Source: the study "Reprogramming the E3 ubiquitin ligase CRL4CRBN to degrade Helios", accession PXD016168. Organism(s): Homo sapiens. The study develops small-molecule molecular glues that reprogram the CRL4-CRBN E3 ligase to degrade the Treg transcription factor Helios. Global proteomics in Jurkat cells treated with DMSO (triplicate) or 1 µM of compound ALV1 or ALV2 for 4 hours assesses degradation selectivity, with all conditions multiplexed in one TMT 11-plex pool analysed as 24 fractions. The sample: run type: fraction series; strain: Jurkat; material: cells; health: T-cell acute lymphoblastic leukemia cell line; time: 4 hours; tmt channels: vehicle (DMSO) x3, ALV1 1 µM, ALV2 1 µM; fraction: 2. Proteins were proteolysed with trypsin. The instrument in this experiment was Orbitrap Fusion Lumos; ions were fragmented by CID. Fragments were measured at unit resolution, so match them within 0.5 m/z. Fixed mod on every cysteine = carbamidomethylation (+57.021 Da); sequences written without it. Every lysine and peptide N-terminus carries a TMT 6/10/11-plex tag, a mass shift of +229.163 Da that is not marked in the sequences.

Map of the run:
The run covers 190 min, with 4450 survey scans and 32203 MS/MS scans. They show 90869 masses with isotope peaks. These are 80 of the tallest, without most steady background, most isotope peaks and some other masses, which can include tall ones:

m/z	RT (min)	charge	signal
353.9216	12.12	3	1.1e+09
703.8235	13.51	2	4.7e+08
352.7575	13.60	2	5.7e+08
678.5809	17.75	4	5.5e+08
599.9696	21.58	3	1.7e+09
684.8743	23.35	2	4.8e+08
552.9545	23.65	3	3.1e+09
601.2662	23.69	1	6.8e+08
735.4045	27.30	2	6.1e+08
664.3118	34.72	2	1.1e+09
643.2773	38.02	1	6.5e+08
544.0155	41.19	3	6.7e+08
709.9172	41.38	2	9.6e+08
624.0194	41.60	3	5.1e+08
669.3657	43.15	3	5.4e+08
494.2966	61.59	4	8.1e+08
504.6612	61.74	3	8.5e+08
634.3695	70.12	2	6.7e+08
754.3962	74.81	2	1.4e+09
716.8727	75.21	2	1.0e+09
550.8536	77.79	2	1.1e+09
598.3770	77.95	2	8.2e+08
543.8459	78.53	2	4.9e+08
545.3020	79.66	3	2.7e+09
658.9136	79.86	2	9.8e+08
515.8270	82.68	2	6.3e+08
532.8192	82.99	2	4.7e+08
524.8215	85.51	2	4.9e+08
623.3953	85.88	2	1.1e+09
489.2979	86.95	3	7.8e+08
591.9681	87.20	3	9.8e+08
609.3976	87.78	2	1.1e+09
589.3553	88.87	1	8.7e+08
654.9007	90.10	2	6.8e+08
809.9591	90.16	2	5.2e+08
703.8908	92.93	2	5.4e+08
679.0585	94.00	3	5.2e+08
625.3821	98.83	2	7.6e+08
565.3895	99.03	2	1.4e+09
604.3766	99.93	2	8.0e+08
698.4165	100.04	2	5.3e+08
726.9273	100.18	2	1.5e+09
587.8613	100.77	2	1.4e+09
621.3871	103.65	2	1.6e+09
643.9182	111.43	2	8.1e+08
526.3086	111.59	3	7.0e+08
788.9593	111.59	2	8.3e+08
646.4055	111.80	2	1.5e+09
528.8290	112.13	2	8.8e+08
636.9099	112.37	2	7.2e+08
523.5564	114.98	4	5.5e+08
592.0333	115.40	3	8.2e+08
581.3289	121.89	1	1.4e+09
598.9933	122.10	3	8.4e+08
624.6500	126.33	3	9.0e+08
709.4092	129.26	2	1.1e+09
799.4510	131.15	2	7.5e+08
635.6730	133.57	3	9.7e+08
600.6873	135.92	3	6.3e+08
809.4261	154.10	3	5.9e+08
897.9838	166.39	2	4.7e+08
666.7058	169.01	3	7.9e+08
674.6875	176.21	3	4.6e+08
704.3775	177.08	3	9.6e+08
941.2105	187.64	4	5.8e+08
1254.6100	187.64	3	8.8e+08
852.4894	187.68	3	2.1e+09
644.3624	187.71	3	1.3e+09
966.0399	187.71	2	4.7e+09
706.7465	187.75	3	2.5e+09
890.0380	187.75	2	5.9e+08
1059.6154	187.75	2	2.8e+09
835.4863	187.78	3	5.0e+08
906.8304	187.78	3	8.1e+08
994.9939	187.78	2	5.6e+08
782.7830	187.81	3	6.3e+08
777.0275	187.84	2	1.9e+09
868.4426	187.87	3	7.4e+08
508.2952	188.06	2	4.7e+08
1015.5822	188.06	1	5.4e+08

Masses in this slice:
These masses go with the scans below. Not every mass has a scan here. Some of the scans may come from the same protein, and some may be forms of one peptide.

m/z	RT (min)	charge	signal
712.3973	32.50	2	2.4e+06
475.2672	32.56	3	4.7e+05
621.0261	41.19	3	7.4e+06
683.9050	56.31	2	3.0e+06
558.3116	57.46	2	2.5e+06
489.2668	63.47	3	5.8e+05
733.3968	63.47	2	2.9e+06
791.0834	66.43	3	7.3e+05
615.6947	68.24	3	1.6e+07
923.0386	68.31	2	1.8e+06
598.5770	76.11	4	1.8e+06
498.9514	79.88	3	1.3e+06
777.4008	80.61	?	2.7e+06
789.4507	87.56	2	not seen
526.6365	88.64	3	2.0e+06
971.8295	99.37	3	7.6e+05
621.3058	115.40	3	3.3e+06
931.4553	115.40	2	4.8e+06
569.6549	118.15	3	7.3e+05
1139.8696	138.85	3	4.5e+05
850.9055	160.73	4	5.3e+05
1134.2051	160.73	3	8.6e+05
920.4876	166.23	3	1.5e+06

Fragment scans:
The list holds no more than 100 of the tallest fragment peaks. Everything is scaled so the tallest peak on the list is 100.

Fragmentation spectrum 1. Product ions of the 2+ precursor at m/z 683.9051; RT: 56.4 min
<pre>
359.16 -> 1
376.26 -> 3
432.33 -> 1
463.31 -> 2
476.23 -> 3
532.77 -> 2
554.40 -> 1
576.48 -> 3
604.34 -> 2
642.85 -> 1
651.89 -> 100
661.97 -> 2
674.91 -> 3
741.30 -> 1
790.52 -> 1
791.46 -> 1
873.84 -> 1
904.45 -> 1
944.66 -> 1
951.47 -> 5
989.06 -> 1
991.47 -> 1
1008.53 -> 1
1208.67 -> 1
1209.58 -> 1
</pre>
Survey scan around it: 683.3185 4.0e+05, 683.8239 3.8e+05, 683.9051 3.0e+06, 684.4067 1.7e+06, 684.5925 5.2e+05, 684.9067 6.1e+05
Peak labels: 576.48 [y3], 376.26 [y1], 674.91 [precursor-H2O++], 463.31 [y2], 904.45 [b6]
Peptide candidates:
#1 EM[Oxidation]ATILSK, 90%

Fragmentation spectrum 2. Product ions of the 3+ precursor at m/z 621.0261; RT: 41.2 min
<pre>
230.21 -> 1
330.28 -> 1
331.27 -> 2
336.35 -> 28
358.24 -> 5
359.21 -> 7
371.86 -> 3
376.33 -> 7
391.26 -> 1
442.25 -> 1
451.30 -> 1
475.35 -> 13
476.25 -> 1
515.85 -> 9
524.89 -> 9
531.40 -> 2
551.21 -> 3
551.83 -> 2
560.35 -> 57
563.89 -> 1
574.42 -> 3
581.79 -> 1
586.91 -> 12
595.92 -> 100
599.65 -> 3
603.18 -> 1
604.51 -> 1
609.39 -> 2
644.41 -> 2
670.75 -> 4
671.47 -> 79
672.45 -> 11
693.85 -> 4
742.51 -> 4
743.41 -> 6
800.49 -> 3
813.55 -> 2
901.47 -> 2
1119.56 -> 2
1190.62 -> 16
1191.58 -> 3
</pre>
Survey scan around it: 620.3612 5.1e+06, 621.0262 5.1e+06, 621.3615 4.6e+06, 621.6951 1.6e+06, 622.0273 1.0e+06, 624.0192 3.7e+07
Peak labels: 671.47 [y4], 560.35 [b8++], 336.35 [y4++], 1190.62 [b9], 475.35 [y2], 586.91 [b9-H2O++ or y9-NH3++], 524.89 [b7++], 515.85 [b7-H2O++], 376.33 [y1], 359.21 [y1-NH3], 743.41 [b12++], 358.24 [y1-H2O], 693.85 [b11++], 742.51 [y5], 1191.58 [b9 iso1], 371.86 [y5++], 574.42 [y3], 800.49 [b5], 551.21 [b8-H2O++], 901.47 [b6], 1119.56 [b8], 813.55 [y6], 331.27 [b1], 476.25 [y2 iso1]
Peptide candidates:
#1 TVNQQTM[Oxidation]AAPVVK, 99%

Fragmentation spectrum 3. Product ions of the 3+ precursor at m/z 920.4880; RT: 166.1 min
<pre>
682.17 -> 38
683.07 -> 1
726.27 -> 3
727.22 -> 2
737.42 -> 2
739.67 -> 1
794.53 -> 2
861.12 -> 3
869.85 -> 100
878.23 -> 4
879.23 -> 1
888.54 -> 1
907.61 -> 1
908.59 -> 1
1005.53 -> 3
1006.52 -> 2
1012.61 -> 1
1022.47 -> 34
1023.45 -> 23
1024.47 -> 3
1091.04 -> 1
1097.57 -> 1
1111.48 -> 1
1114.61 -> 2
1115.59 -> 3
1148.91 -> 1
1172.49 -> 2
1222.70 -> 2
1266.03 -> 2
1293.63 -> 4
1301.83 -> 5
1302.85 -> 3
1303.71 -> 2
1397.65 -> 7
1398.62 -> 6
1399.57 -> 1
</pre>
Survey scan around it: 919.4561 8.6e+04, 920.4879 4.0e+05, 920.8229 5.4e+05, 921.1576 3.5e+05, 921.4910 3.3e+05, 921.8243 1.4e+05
Peak labels: 869.85 [y12++], 682.17 [y9++], 1022.47 [b7], 1023.45 [b7 iso1], 1397.65 [b10], 1398.62 [b10 iso1], 878.23 [b11++], 1005.53 [y8], 1006.52 [y8 iso1]
Peptide candidates:
#1 SFSWGIDPYDKPNTIYIER, 99%

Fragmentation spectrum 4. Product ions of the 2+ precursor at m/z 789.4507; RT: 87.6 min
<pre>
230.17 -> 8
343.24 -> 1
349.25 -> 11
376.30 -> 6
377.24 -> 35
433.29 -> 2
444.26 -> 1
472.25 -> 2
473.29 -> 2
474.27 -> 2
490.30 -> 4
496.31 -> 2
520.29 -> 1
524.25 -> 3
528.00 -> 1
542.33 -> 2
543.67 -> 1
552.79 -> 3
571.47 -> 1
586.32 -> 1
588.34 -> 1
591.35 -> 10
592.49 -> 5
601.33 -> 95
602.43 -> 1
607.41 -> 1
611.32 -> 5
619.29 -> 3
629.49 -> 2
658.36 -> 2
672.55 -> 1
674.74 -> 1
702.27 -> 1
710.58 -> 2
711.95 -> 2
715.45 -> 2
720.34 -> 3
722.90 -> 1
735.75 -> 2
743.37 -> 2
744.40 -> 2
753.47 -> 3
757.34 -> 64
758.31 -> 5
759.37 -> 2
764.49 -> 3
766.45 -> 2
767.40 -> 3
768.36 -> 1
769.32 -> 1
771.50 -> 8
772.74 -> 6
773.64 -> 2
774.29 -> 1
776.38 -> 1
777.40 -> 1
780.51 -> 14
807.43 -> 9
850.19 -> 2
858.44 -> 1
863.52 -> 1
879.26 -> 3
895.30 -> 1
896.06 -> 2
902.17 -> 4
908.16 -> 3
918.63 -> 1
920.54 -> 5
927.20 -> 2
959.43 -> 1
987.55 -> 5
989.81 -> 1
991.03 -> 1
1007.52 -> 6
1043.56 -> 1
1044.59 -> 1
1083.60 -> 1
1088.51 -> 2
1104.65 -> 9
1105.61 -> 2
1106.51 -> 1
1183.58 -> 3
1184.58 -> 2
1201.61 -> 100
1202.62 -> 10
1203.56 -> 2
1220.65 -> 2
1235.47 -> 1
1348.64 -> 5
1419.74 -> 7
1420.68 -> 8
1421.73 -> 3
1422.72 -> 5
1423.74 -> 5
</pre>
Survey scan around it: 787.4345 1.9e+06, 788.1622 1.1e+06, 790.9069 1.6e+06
Peak labels: 1201.61 [y9], 601.33 [y9++], 377.24 [b1], 780.51 [precursor-H2O++], 349.25 [a1], 591.35 [y3], 1104.65 [y8], 807.43 [y5], 771.50 [b5], 376.30 [y1], 1007.52 [y7], 987.55 [b7], 920.54 [y6], 490.30 [y2], 552.79 [y8++], 1183.58 [y9-H2O], 720.34 [y4], 753.47 [b5-H2O], 472.25 [y2-H2O], 1105.61 [y8 iso1]
Peptide candidates:
#1 FPPSLSETNK, 99%

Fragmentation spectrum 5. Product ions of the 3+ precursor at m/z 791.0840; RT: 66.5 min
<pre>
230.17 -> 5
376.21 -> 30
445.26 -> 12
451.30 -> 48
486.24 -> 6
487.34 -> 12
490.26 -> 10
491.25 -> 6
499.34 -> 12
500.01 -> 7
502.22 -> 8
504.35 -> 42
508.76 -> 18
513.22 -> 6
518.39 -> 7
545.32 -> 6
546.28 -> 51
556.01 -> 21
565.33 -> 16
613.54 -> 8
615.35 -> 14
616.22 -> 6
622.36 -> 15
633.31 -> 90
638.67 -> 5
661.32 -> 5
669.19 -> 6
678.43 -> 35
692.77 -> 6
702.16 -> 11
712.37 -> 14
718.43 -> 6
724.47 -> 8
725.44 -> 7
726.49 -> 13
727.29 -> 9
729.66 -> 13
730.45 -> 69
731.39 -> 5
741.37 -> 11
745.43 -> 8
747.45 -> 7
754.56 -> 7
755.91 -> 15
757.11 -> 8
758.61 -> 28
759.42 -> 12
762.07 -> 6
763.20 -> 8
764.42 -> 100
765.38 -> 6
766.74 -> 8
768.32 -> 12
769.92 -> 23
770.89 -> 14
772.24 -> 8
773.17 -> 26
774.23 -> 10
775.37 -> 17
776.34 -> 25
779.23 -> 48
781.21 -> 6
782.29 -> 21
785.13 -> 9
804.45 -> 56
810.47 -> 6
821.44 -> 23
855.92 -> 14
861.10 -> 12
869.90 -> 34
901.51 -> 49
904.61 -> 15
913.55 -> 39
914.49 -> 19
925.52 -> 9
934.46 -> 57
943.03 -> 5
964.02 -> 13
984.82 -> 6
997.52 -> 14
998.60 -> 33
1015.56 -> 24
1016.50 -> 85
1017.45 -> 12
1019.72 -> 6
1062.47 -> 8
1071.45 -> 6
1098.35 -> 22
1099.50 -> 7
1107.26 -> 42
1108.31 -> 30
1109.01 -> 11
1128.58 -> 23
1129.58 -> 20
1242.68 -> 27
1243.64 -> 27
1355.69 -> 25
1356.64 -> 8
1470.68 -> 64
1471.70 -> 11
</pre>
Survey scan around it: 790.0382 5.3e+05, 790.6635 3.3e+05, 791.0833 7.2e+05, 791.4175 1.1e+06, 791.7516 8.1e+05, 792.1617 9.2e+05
Peak labels: 764.42 [y4], 633.31 [y3], 1016.50 [y6], 730.45 [b5], 1470.68 [b12], 934.46 [b15++], 804.45 [b13++], 546.28 [b3], 901.51 [y5], 451.30 [y5++], 504.35 [y2], 913.55 [y14++], 678.43 [b11++], 869.90 [b14++], 998.60 [b16++], 376.21 [y1], 1243.64 [y8], 1242.68 [b10], 773.17 [y11++], 1355.69 [b11], 1015.56 [b8], 1128.58 [b9], 821.44 [y12++], 556.01 [b9-H2O++], 1129.58 [y7], 508.76 [y6++ or b8++], 904.61 [y14-H2O++], 615.35 [y3-H2O or a4], 997.52 [b8-H2O], 712.37 [b5-H2O], 855.92 [y13-H2O++], 964.02 [y15++], 729.66 [y10++], 445.26 [b2], 487.34 [y2-NH3], 1017.45 [y6 iso1], 499.34 [b8-H2O++], 861.10 [b14-H2O++], 1471.70 [b12 iso1], 925.52 [b15-H2O++], 785.13 [precursor-H2O+++], 518.39 [a3], 747.45 [y4-NH3], 810.47 [b6-NH3], 765.38 [y4 iso1], 731.39 [b5 iso1]
Peptide candidates:
#1 SQTPSPSTLNIDHMEQK, 99%

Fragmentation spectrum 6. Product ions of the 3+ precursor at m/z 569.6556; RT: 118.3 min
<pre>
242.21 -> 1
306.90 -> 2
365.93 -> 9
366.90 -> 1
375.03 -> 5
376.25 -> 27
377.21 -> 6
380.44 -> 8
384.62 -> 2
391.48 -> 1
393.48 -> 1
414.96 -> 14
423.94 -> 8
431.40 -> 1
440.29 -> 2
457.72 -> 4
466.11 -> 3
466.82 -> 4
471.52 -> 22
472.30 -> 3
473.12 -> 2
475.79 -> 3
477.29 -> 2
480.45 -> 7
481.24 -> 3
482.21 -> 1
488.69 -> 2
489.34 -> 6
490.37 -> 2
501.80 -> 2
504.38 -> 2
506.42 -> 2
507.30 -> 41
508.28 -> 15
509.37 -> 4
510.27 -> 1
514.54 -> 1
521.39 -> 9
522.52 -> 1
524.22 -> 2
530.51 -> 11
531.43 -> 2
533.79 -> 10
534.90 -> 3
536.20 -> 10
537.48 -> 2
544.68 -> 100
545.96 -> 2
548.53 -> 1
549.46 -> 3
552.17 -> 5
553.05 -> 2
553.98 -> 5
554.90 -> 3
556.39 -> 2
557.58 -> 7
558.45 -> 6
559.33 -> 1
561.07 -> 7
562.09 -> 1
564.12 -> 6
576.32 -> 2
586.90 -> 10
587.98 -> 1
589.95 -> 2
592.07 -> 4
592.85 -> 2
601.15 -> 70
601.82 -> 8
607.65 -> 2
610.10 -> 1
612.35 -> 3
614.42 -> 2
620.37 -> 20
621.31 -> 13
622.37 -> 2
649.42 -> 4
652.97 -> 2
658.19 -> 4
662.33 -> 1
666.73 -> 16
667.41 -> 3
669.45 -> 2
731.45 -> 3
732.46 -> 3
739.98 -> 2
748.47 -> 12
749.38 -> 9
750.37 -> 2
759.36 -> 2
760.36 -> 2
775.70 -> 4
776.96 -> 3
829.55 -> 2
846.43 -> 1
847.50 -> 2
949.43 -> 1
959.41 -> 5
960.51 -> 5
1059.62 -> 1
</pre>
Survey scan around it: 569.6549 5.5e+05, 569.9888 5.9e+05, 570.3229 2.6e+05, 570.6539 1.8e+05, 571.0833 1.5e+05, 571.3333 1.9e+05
Peak labels: 544.68 [b7++], 601.15 [b8++], 507.30 [y2], 376.25 [y1], 471.52 [b6-H2O++], 620.37 [y3], 666.73 [b9++], 508.28 [y2 iso1], 414.96 [b5-H2O++], 748.47 [y4], 423.94 [b5++], 480.45 [b6++], 377.21 [y1 iso1], 959.41 [b6], 612.35 [b3]
Peptide candidates:
#1 NHMFSIQIMK, 99%

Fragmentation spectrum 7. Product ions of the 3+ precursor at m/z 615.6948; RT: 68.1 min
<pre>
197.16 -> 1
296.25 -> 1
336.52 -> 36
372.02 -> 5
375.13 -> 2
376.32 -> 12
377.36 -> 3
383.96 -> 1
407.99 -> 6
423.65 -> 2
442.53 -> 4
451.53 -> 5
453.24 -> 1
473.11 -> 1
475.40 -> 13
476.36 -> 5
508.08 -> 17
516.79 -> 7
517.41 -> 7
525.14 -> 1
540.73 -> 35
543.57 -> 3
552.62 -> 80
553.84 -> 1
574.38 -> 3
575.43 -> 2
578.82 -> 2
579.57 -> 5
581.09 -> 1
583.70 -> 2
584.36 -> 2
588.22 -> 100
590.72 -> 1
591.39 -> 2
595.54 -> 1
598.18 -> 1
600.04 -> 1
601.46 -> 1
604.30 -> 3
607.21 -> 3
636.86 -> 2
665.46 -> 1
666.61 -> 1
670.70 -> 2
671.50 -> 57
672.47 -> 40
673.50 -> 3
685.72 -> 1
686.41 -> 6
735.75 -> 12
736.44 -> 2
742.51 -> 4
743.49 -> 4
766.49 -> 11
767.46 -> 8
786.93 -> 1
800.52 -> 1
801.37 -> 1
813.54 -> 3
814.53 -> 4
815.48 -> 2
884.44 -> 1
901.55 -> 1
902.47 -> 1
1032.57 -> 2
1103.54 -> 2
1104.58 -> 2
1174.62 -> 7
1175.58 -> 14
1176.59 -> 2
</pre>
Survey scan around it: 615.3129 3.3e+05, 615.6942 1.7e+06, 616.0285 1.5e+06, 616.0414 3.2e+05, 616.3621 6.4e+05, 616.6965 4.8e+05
Relative to scan 2, the neutral mass is about 15.99 Da lighter. The peaks in common include that scan's y1, y2, y3, y4, y4++, y5, y5++ and y6. Moved by the same mass, divided by the ion's charge: that scan's b7++ to 516.79, b8++ to 552.62, b9 to 1174.62, b12++ to 735.75.
Peak labels: 588.22 [b9++], 552.62 [b8++], 671.50 [y4], 336.52 [y4++], 508.08 [b7-H2O++], 475.40 [y2], 735.75 [b12++], 376.32 [y1], 1174.62 [b9], 516.79 [b7++], 451.53 [b6++], 372.02 [y5++], 476.36 [y2 iso1], 742.51 [y5], 377.36 [y1 iso1], 813.54 [y6], 574.38 [y3], 1032.57 [b7], 901.55 [b6]
Peptide candidates:
#1 TVNQQTMAAPVVK, 99%

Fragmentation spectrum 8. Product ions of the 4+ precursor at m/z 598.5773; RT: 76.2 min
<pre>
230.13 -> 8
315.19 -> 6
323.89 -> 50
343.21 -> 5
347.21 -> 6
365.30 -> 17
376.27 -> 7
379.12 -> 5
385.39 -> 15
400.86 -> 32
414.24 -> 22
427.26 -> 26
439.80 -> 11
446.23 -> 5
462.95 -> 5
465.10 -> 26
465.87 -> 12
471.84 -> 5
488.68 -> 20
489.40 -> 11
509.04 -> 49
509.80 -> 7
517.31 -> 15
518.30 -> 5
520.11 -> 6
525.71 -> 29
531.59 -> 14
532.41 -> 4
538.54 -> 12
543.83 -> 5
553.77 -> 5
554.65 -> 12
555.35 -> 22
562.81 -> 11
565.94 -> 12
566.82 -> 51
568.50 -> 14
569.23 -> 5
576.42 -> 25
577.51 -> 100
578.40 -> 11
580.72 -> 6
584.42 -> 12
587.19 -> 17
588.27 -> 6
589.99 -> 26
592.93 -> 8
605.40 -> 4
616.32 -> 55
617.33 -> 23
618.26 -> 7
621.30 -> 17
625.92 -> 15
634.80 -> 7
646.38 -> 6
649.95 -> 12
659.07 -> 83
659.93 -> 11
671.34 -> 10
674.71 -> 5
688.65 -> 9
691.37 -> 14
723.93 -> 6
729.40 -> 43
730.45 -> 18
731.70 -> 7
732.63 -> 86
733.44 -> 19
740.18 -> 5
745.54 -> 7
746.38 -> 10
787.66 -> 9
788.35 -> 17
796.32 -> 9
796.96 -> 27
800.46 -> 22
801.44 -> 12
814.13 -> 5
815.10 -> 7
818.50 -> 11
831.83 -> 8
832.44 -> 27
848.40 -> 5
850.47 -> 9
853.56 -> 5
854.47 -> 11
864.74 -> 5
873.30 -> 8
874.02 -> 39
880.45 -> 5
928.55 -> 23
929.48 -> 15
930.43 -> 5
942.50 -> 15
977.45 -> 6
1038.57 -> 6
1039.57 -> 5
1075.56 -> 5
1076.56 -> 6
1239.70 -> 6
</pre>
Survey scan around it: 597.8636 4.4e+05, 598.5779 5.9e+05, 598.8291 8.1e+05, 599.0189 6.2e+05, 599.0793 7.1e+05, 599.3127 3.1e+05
Peak labels: 577.51 [y8++], 732.63 [y10++], 659.07 [y9++], 616.32 [b4], 323.89 [y3++], 509.04 [y7++], 729.40 [b5], 400.86 [b6++], 832.44 [y5], 928.55 [b7], 617.33 [b4 iso1], 800.46 [b6], 730.45 [b5 iso1], 929.48 [y6], 517.31 [b3], 625.92 [y14+++], 531.59 [y11+++], 538.54 [b8++], 801.44 [b6 iso1], 439.80 [y9+++], 688.65 [b10++], 796.32 [y11++], 592.93 [y13+++], 873.30 [b14++], 831.83 [y12++], 646.38 [y3], 1075.56 [b8], 518.30 [b3 iso1], 446.23 [b2]
Peptide candidates:
#1 SEAVIAQFYHSPADNKR, 99%

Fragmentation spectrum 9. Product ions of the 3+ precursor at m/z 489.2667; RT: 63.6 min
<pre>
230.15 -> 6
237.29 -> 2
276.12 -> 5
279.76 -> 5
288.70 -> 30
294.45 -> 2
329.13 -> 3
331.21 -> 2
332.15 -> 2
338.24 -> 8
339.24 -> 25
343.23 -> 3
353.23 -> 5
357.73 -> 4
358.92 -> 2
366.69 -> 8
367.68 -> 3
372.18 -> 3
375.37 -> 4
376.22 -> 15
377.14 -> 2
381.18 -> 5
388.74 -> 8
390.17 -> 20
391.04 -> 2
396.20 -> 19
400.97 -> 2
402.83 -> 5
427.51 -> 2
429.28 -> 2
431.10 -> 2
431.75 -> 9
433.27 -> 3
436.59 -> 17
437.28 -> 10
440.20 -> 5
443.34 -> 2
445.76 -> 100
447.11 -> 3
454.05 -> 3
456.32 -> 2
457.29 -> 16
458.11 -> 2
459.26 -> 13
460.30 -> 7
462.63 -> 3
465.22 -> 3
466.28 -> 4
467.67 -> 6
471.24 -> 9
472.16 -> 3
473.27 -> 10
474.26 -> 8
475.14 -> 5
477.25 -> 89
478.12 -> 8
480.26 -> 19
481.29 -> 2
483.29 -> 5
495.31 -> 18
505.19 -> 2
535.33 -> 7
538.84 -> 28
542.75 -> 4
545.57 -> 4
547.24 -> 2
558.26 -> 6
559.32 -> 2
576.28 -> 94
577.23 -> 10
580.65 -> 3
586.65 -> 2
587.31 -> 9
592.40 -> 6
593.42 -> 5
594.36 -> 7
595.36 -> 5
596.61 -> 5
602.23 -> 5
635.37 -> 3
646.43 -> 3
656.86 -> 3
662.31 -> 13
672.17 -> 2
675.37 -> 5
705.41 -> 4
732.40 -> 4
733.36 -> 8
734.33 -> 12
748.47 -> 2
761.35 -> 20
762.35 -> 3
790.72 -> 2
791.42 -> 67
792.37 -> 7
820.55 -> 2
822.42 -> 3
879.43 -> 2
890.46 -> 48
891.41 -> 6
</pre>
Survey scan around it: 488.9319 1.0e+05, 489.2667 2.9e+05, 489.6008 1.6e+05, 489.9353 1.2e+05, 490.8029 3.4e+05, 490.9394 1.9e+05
Peak labels: 445.76 [b6++], 576.28 [y5], 477.25 [y4], 791.42 [b5], 890.46 [b6], 288.70 [y5++], 538.84 [b8++], 390.17 [y3], 396.20 [b5++], 495.31 [b7++], 459.26 [y4-H2O], 734.33 [b4], 577.23 [y5 iso1], 587.31 [b3], 338.24 [y6++], 366.69 [y7++], 478.12 [y4 iso1], 792.37 [b5 iso1], 891.41 [b6 iso1], 675.37 [y6], 276.12 [y2], 732.40 [y7], 372.18 [y3-H2O], 879.43 [y8], 391.04 [y3 iso1]
Peptide candidates:
#1 VEEFGVVSNTR, 99%

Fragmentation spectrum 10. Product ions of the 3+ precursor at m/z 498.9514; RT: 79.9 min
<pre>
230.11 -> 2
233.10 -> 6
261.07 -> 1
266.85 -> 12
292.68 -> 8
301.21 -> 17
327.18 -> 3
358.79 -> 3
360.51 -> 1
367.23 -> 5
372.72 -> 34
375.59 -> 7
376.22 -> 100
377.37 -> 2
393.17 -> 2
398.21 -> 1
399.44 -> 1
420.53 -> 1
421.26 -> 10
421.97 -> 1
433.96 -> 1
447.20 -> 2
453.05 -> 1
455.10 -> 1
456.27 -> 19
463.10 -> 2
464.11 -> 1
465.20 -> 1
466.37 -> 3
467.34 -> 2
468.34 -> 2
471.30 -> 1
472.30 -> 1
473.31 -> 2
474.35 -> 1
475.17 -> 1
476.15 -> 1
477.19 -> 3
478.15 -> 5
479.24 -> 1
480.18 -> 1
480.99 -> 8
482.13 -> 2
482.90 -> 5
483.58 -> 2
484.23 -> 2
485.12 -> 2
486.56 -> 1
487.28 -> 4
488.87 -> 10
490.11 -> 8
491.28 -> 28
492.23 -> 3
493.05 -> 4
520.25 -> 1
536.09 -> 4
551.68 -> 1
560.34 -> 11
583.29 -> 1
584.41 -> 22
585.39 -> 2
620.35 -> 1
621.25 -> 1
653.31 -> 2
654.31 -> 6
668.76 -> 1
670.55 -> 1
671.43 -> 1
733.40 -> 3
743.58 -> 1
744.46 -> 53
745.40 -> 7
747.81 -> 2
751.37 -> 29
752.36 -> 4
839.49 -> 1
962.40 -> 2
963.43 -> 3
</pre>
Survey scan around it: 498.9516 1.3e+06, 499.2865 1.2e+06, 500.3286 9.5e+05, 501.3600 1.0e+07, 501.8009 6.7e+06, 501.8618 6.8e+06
Peak labels: 376.22 [y1], 744.46 [b4], 372.72 [b4++], 751.37 [y4], 491.28 [y2], 584.41 [b3], 456.27 [b2 or y5++], 560.34 [b7++], 421.26 [b5++], 745.40 [b4 iso1], 654.31 [y3], 752.36 [y4 iso1], 733.40 [y4-H2O], 492.23 [y2 iso1], 473.31 [y2-H2O], 585.39 [b3 iso1], 377.37 [y1 iso1]
Peptide candidates:
#1 LLQCPYDK, 99%

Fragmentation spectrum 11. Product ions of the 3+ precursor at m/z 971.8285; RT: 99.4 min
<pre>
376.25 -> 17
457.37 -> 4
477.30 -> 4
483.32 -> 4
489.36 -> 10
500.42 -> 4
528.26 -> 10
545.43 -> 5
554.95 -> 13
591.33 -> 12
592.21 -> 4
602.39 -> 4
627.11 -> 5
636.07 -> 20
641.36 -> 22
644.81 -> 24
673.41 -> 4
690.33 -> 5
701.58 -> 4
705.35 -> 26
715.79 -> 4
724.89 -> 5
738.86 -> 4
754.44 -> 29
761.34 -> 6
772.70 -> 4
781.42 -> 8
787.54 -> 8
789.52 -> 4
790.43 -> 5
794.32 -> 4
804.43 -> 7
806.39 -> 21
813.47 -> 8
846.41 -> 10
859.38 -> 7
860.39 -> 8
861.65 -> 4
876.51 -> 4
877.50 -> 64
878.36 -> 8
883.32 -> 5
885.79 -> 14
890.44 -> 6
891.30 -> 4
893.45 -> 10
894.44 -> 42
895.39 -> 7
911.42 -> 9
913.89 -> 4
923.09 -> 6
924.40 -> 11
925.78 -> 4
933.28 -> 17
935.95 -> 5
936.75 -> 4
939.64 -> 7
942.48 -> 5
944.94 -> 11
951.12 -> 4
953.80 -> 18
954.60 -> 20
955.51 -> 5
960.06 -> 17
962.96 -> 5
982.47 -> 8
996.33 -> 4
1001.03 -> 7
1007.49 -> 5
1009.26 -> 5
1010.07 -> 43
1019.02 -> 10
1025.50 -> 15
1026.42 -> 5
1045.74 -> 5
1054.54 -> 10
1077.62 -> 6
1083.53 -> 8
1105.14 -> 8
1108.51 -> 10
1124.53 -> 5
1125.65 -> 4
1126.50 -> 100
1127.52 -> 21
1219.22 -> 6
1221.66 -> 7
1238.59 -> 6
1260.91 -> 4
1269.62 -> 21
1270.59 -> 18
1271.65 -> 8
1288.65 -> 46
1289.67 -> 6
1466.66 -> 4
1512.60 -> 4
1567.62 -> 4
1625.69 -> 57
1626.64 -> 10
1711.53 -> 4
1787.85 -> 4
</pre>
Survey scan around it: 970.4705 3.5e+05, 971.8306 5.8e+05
Peak labels: 1126.50 [b8], 877.50 [y6], 1625.69 [b13], 1288.65 [y10], 1010.07 [b17-H2O++], 894.44 [y15++], 705.35 [y4], 644.81 [y10++], 806.39 [y5], 1127.52 [b8 iso1], 376.25 [y1], 1025.50 [b7], 591.33 [y3], 944.94 [y16++], 924.40 [b6], 1054.54 [b18++], 528.26 [b3-NH3], 1626.64 [b13 iso1], 846.41 [y14++], 1019.02 [b17++], 1108.51 [b8-H2O], 813.47 [b13++], 1105.14 [b19++], 878.36 [y6 iso1], 860.39 [y6-NH3], 804.43 [b13-H2O++], 859.38 [y6-H2O], 1289.67 [y10 iso1], 1219.22 [b21++], 1077.62 [y8], 761.34 [b5], 1007.49 [b7-H2O], 690.33 [b11-H2O++], 1026.42 [b7 iso1], 1787.85 [y15], 477.30 [y2], 592.21 [y3 iso1], 701.58 [y11++], 1512.60 [b12]
Peptide candidates:
#1 ESVTDYTTPSSS[Formyl]LPNTVATNNTK, 30%
#2 ESVTDYTTPS[Formyl]SSLPNTVATNNTK, 30%
#3 ESVTDYTTPSS[Formyl]SLPNTVATNNTK, 30%

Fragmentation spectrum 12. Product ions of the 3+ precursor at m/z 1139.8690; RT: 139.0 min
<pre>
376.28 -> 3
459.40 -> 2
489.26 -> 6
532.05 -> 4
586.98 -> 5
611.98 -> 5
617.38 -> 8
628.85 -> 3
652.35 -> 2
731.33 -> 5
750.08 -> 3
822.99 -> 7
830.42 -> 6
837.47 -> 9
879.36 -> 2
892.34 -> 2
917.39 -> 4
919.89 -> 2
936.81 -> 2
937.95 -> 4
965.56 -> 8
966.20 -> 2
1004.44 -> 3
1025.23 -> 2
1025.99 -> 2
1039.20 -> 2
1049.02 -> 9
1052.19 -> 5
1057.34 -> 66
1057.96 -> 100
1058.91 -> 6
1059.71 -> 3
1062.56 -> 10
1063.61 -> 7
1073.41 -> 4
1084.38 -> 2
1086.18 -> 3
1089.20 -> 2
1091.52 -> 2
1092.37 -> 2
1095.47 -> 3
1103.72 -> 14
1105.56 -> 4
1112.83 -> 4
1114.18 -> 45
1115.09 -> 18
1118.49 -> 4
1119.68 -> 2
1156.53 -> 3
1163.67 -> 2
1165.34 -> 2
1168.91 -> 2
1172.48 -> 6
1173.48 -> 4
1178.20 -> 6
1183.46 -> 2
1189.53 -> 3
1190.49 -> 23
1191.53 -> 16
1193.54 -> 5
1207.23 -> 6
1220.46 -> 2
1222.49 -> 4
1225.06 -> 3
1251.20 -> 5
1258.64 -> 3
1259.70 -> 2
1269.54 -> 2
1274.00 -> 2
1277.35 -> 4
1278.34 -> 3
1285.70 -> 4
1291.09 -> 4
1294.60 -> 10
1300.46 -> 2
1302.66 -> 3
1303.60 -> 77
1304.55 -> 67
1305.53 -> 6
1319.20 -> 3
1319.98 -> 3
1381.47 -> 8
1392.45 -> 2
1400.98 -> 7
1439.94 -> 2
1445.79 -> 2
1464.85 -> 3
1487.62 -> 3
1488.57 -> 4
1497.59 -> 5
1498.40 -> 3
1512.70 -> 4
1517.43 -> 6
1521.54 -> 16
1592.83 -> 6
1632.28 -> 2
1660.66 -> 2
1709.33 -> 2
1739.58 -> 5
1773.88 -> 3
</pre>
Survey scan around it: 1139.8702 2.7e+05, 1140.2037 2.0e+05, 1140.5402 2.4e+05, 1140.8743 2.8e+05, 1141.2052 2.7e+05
Peak labels: 1057.96 [y16++], 1303.60 [b10], 1304.55 [b10 iso1], 1114.18 [y17++], 1190.49 [b9], 1191.53 [b9 iso1], 1521.54 [b25++], 1294.60 [y21++], 1062.56 [y7], 837.47 [y5], 617.38 [y3], 1063.61 [y7 iso1], 1207.23 [y19++], 1172.48 [b9-H2O], 489.26 [y2], 1497.59 [y10], 731.33 [b4], 1173.48 [b9-H2O iso1], 917.39 [b6], 1073.41 [b8-H2O], 376.28 [y1], 1487.62 [b12], 1004.44 [b7], 1498.40 [y10 iso1], 1163.67 [y18++], 1091.52 [b8]
Peptide candidates:
#1 CPEDVSSSVLPSGDLM[Oxidation]CDCPQGYQLK picked at isotope +1, 99%

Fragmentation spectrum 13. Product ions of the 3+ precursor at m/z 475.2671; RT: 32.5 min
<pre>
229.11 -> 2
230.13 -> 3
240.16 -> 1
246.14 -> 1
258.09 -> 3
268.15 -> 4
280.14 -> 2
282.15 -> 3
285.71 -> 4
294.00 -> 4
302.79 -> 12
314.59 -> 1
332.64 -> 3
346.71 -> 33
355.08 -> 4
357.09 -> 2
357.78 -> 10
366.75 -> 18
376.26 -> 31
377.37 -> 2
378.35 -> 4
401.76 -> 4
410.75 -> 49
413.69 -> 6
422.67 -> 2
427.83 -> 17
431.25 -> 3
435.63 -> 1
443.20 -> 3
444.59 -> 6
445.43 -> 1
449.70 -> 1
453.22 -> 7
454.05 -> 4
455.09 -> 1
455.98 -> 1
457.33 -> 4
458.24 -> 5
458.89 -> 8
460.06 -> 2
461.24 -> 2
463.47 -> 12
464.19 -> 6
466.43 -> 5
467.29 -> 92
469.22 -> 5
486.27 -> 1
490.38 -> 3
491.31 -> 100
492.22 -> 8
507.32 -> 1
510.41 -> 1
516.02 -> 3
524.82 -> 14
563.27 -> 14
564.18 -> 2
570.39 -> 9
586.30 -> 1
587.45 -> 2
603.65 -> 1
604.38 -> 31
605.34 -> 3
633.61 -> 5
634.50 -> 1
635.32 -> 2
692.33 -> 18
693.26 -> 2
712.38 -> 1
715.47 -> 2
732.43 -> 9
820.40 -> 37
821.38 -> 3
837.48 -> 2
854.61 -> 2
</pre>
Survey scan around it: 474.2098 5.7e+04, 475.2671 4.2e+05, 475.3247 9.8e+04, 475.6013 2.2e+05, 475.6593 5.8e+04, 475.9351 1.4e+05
Peak labels: 491.31 [y2], 467.29 [b6++], 410.75 [b5++], 820.40 [b5], 346.71 [b4++], 604.38 [y3], 376.26 [y1], 692.33 [b4], 366.75 [y4++], 524.82 [b7++], 563.27 [b3], 302.79 [y3++], 357.78 [y4-H2O++], 732.43 [y4], 492.22 [y2 iso1], 464.19 [b2], 821.38 [b5 iso1], 431.25 [y5++], 605.34 [y3 iso1], 377.37 [y1 iso1], 693.26 [b4 iso1], 564.18 [b3 iso1]
Peptide candidates:
#1 SM[Oxidation]VEQLDK, 99%

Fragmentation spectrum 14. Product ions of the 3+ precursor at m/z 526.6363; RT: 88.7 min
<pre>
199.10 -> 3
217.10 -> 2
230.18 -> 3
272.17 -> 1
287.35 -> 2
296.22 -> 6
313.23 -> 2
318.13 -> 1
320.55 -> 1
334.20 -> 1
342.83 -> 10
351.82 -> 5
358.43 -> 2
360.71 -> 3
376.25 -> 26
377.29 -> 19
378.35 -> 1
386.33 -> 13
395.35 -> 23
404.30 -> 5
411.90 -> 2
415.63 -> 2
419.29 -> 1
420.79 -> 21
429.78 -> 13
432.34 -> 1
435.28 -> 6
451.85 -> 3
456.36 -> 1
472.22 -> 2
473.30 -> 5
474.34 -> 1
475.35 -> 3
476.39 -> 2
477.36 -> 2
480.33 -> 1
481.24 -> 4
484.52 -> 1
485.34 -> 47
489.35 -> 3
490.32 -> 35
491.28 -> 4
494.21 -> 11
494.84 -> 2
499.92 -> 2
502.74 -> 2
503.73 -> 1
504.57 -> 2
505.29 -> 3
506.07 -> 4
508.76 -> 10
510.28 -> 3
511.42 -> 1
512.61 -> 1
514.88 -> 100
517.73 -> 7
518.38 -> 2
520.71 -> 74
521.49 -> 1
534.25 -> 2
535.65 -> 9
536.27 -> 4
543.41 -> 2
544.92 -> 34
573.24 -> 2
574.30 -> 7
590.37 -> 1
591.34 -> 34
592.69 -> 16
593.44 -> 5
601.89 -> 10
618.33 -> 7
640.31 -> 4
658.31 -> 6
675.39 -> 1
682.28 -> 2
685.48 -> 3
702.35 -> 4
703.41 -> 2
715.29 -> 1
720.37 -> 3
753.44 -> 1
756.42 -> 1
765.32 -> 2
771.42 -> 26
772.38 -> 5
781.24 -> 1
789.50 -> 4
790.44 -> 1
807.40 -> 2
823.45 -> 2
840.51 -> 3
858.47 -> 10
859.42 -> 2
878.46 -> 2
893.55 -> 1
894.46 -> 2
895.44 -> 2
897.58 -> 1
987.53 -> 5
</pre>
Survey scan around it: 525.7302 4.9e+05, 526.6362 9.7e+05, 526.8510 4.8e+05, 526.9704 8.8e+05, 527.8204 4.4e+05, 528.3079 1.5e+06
The same neutral mass as scan 4, in a different charge state. Recurring here: scan 4's b5, b7, y1, y2, y3 and y4.
Peak labels: 520.71 [precursor-H2O+++], 485.34 [b7-H2O++], 490.32 [y2], 591.34 [y3], 544.92 [b8++], 771.42 [b5], 376.25 [y1], 395.35 [y5-H2O++], 420.79 [b6-H2O++], 429.78 [b6++], 386.33 [b5++], 494.21 [b7++], 858.47 [b6], 574.30 [y3-NH3], 296.22 [y3++], 658.31 [b4], 404.30 [y5++], 772.38 [b5 iso1], 987.53 [b7], 473.30 [y2-NH3], 702.35 [y4-H2O], 491.28 [y2 iso1], 640.31 [b4-H2O], 360.71 [y4++], 840.51 [b6-H2O], 720.37 [y4], 543.41 [a3], 859.42 [b6 iso1]
Peptide candidates:
#1 FPPSLSETNK, 99%

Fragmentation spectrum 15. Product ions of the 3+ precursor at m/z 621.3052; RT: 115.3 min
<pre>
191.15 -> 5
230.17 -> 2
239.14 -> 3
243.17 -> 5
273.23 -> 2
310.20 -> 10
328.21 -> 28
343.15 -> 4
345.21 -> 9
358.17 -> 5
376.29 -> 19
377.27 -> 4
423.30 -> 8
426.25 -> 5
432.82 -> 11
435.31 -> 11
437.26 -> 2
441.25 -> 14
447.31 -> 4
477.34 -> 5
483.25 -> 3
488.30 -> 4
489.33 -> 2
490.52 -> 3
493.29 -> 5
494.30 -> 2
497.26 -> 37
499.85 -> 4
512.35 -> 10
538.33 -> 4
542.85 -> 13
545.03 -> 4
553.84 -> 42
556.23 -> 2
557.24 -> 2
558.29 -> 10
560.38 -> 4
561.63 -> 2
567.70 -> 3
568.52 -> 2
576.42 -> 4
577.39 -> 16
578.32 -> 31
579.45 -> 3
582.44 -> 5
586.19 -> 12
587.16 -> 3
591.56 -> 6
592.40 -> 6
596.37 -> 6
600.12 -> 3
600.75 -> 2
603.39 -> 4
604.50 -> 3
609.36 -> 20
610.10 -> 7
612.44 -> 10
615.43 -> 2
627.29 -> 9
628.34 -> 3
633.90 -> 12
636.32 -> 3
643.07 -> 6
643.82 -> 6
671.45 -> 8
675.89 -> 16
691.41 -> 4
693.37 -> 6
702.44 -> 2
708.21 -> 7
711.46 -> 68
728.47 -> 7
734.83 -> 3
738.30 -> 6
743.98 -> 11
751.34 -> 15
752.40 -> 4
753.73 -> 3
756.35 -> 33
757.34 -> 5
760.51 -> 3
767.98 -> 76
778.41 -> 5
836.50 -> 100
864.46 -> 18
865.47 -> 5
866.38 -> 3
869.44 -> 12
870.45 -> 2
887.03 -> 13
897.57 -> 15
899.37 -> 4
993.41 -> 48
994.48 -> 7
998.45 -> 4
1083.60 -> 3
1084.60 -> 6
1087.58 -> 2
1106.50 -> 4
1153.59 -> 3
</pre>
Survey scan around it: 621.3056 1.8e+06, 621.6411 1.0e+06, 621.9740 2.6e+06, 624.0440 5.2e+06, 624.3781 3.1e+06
Peak labels: 836.50 [b12++], 767.98 [b11++], 711.46 [b10++], 993.41 [b6], 553.84 [b7++], 497.26 [b6++], 756.35 [y7], 328.21 [y3], 609.36 [b8-H2O++ or y6-H2O], 376.29 [b4++], 864.46 [b5], 675.89 [b9++], 751.34 [b4], 441.25 [y4], 887.03 [b13++], 869.44 [y8], 435.31 [y8++], 432.82 [b5++], 310.20 [y3-H2O], 512.35 [y5], 627.29 [y6], 994.48 [b6 iso1], 191.15 [y2], 757.34 [y7 iso1], 865.47 [b5 iso1], 499.85 [y9++], 998.45 [y9], 752.40 [b4 iso1], 1106.50 [b7], 636.32 [b3], 628.34 [y6 iso1], 870.45 [y8 iso1]
Peptide candidates:
#1 YNEDLELEDAIHTA, 99%

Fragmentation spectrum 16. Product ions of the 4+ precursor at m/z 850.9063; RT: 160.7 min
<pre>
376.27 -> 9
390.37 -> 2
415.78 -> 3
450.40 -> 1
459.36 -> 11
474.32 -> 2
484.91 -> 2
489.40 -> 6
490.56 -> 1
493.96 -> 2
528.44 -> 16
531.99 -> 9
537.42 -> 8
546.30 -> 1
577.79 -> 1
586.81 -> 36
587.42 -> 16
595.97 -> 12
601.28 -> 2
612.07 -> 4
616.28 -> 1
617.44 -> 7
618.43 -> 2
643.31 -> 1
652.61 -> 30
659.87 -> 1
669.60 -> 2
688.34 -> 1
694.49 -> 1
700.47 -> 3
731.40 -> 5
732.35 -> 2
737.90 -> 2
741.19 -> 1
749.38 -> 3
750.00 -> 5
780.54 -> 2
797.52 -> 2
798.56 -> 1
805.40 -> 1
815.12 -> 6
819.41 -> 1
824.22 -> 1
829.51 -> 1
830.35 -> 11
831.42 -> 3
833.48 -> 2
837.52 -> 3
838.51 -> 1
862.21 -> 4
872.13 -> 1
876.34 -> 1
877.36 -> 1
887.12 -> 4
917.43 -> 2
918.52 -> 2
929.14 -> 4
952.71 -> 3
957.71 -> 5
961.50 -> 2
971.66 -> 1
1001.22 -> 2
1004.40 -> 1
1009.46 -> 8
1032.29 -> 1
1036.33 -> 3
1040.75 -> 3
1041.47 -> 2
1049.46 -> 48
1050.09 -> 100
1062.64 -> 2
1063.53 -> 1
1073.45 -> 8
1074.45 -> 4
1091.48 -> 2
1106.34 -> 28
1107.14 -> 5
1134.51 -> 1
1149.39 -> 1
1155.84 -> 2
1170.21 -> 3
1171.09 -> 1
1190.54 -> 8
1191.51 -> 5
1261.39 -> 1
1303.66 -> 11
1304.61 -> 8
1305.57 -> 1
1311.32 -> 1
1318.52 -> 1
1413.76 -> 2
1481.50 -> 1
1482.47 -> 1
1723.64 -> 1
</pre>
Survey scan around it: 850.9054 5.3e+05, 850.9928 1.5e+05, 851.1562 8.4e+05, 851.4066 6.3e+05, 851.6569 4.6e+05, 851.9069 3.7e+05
Peak labels: 1049.46 [y16++], 586.81 [b9-H2O++], 652.61 [b10++], 1106.34 [y17++], 595.97 [b9++], 1303.66 [b10], 830.35 [b5], 459.36 [a2 or b6++], 531.99 [y7++], 376.27 [y1], 1190.54 [b9], 1304.61 [b10 iso1], 1073.45 [b8-H2O], 617.44 [y3], 489.40 [y2], 815.12 [y11++], 957.71 [y14++], 1191.51 [b9 iso1], 731.40 [b4], 929.14 [y13++], 887.12 [b15++], 1074.45 [b8-H2O iso1], 612.07 [y8++], 749.38 [y10++], 837.52 [y5], 952.71 [b16++], 831.42 [b5 iso1], 1170.21 [b19++], 1001.22 [y15++], 1155.84 [y18++], 917.43 [b6], 618.43 [y3 iso1], 1062.64 [y7], 732.35 [b4 iso1], 1063.53 [y7 iso1], 838.51 [y5 iso1], 490.56 [y2 iso1]
Peptide candidates:
#1 CPEDVSSSVLPSGDLMCDCPQGYQLK, 99%

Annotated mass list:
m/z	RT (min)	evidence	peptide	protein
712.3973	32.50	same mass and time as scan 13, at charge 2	SM[Oxidation]VEQLDK	BCCIP
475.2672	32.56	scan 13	SM[Oxidation]VEQLDK	BCCIP
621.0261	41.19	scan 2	TVNQQTM[Oxidation]AAPVVK	PRRC2C
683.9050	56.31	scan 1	EM[Oxidation]ATILSK	CCNC
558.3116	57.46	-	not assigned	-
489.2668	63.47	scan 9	VEEFGVVSNTR	CCNC
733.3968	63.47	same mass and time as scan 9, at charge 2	VEEFGVVSNTR	CCNC
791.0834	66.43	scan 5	SQTPSPSTLNIDHMEQK	RALGAPA1
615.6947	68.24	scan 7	TVNQQTMAAPVVK	PRRC2C
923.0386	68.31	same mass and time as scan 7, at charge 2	TVNQQTMAAPVVK	PRRC2C
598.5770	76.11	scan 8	SEAVIAQFYHSPADNKR	SORL1
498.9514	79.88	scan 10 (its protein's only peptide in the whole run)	LLQCPYDK	GTSF1 (rests on one peptide)
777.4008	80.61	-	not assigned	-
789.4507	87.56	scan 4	FPPSLSETNK	PRRC2C
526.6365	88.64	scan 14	FPPSLSETNK	PRRC2C
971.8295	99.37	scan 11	ESVTDYTTPSSS[Formyl]LPNTVATNNTK (site uncertain)	PRRC2C
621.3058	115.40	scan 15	YNEDLELEDAIHTA	PSMA2
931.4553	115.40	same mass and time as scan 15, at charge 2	YNEDLELEDAIHTA	PSMA2
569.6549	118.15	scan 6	NHMFSIQIMK	RALGAPA1
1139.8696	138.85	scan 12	CPEDVSSSVLPSGDLM[Oxidation]CDCPQGYQLK picked at isotope +1	SORL1
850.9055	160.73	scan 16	CPEDVSSSVLPSGDLMCDCPQGYQLK	SORL1
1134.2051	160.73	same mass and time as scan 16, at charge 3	CPEDVSSSVLPSGDLMCDCPQGYQLK	SORL1
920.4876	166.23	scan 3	SFSWGIDPYDKPNTIYIER	SORL1

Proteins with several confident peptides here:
- Scans 1 and 9: 2 peptides of Cyclin-C (CCNC, P24863). These scans cover residues 97-107 and 249-256 of its 283 residues.
- Scans 2, 4, 7, 11 and 14: 3 peptides of Protein PRRC2C (PRRC2C, Q9Y520). These scans cover residues 267-276, 1121-1133 and 2185-2207 of its 2896 residues.
- Scans 3, 8, 12 and 16: 3 peptides of Sortilin-related receptor (SORL1, Q92673). These scans cover residues 160-176, 250-268 and 1042-1067 of its 2214 residues.
- Scans 5 and 6: 2 peptides of Ral GTPase-activating protein subunit alpha-1 (RALGAPA1, Q6GYQ0). These scans cover residues 1000-1016 and 1938-1947 of its 2036 residues.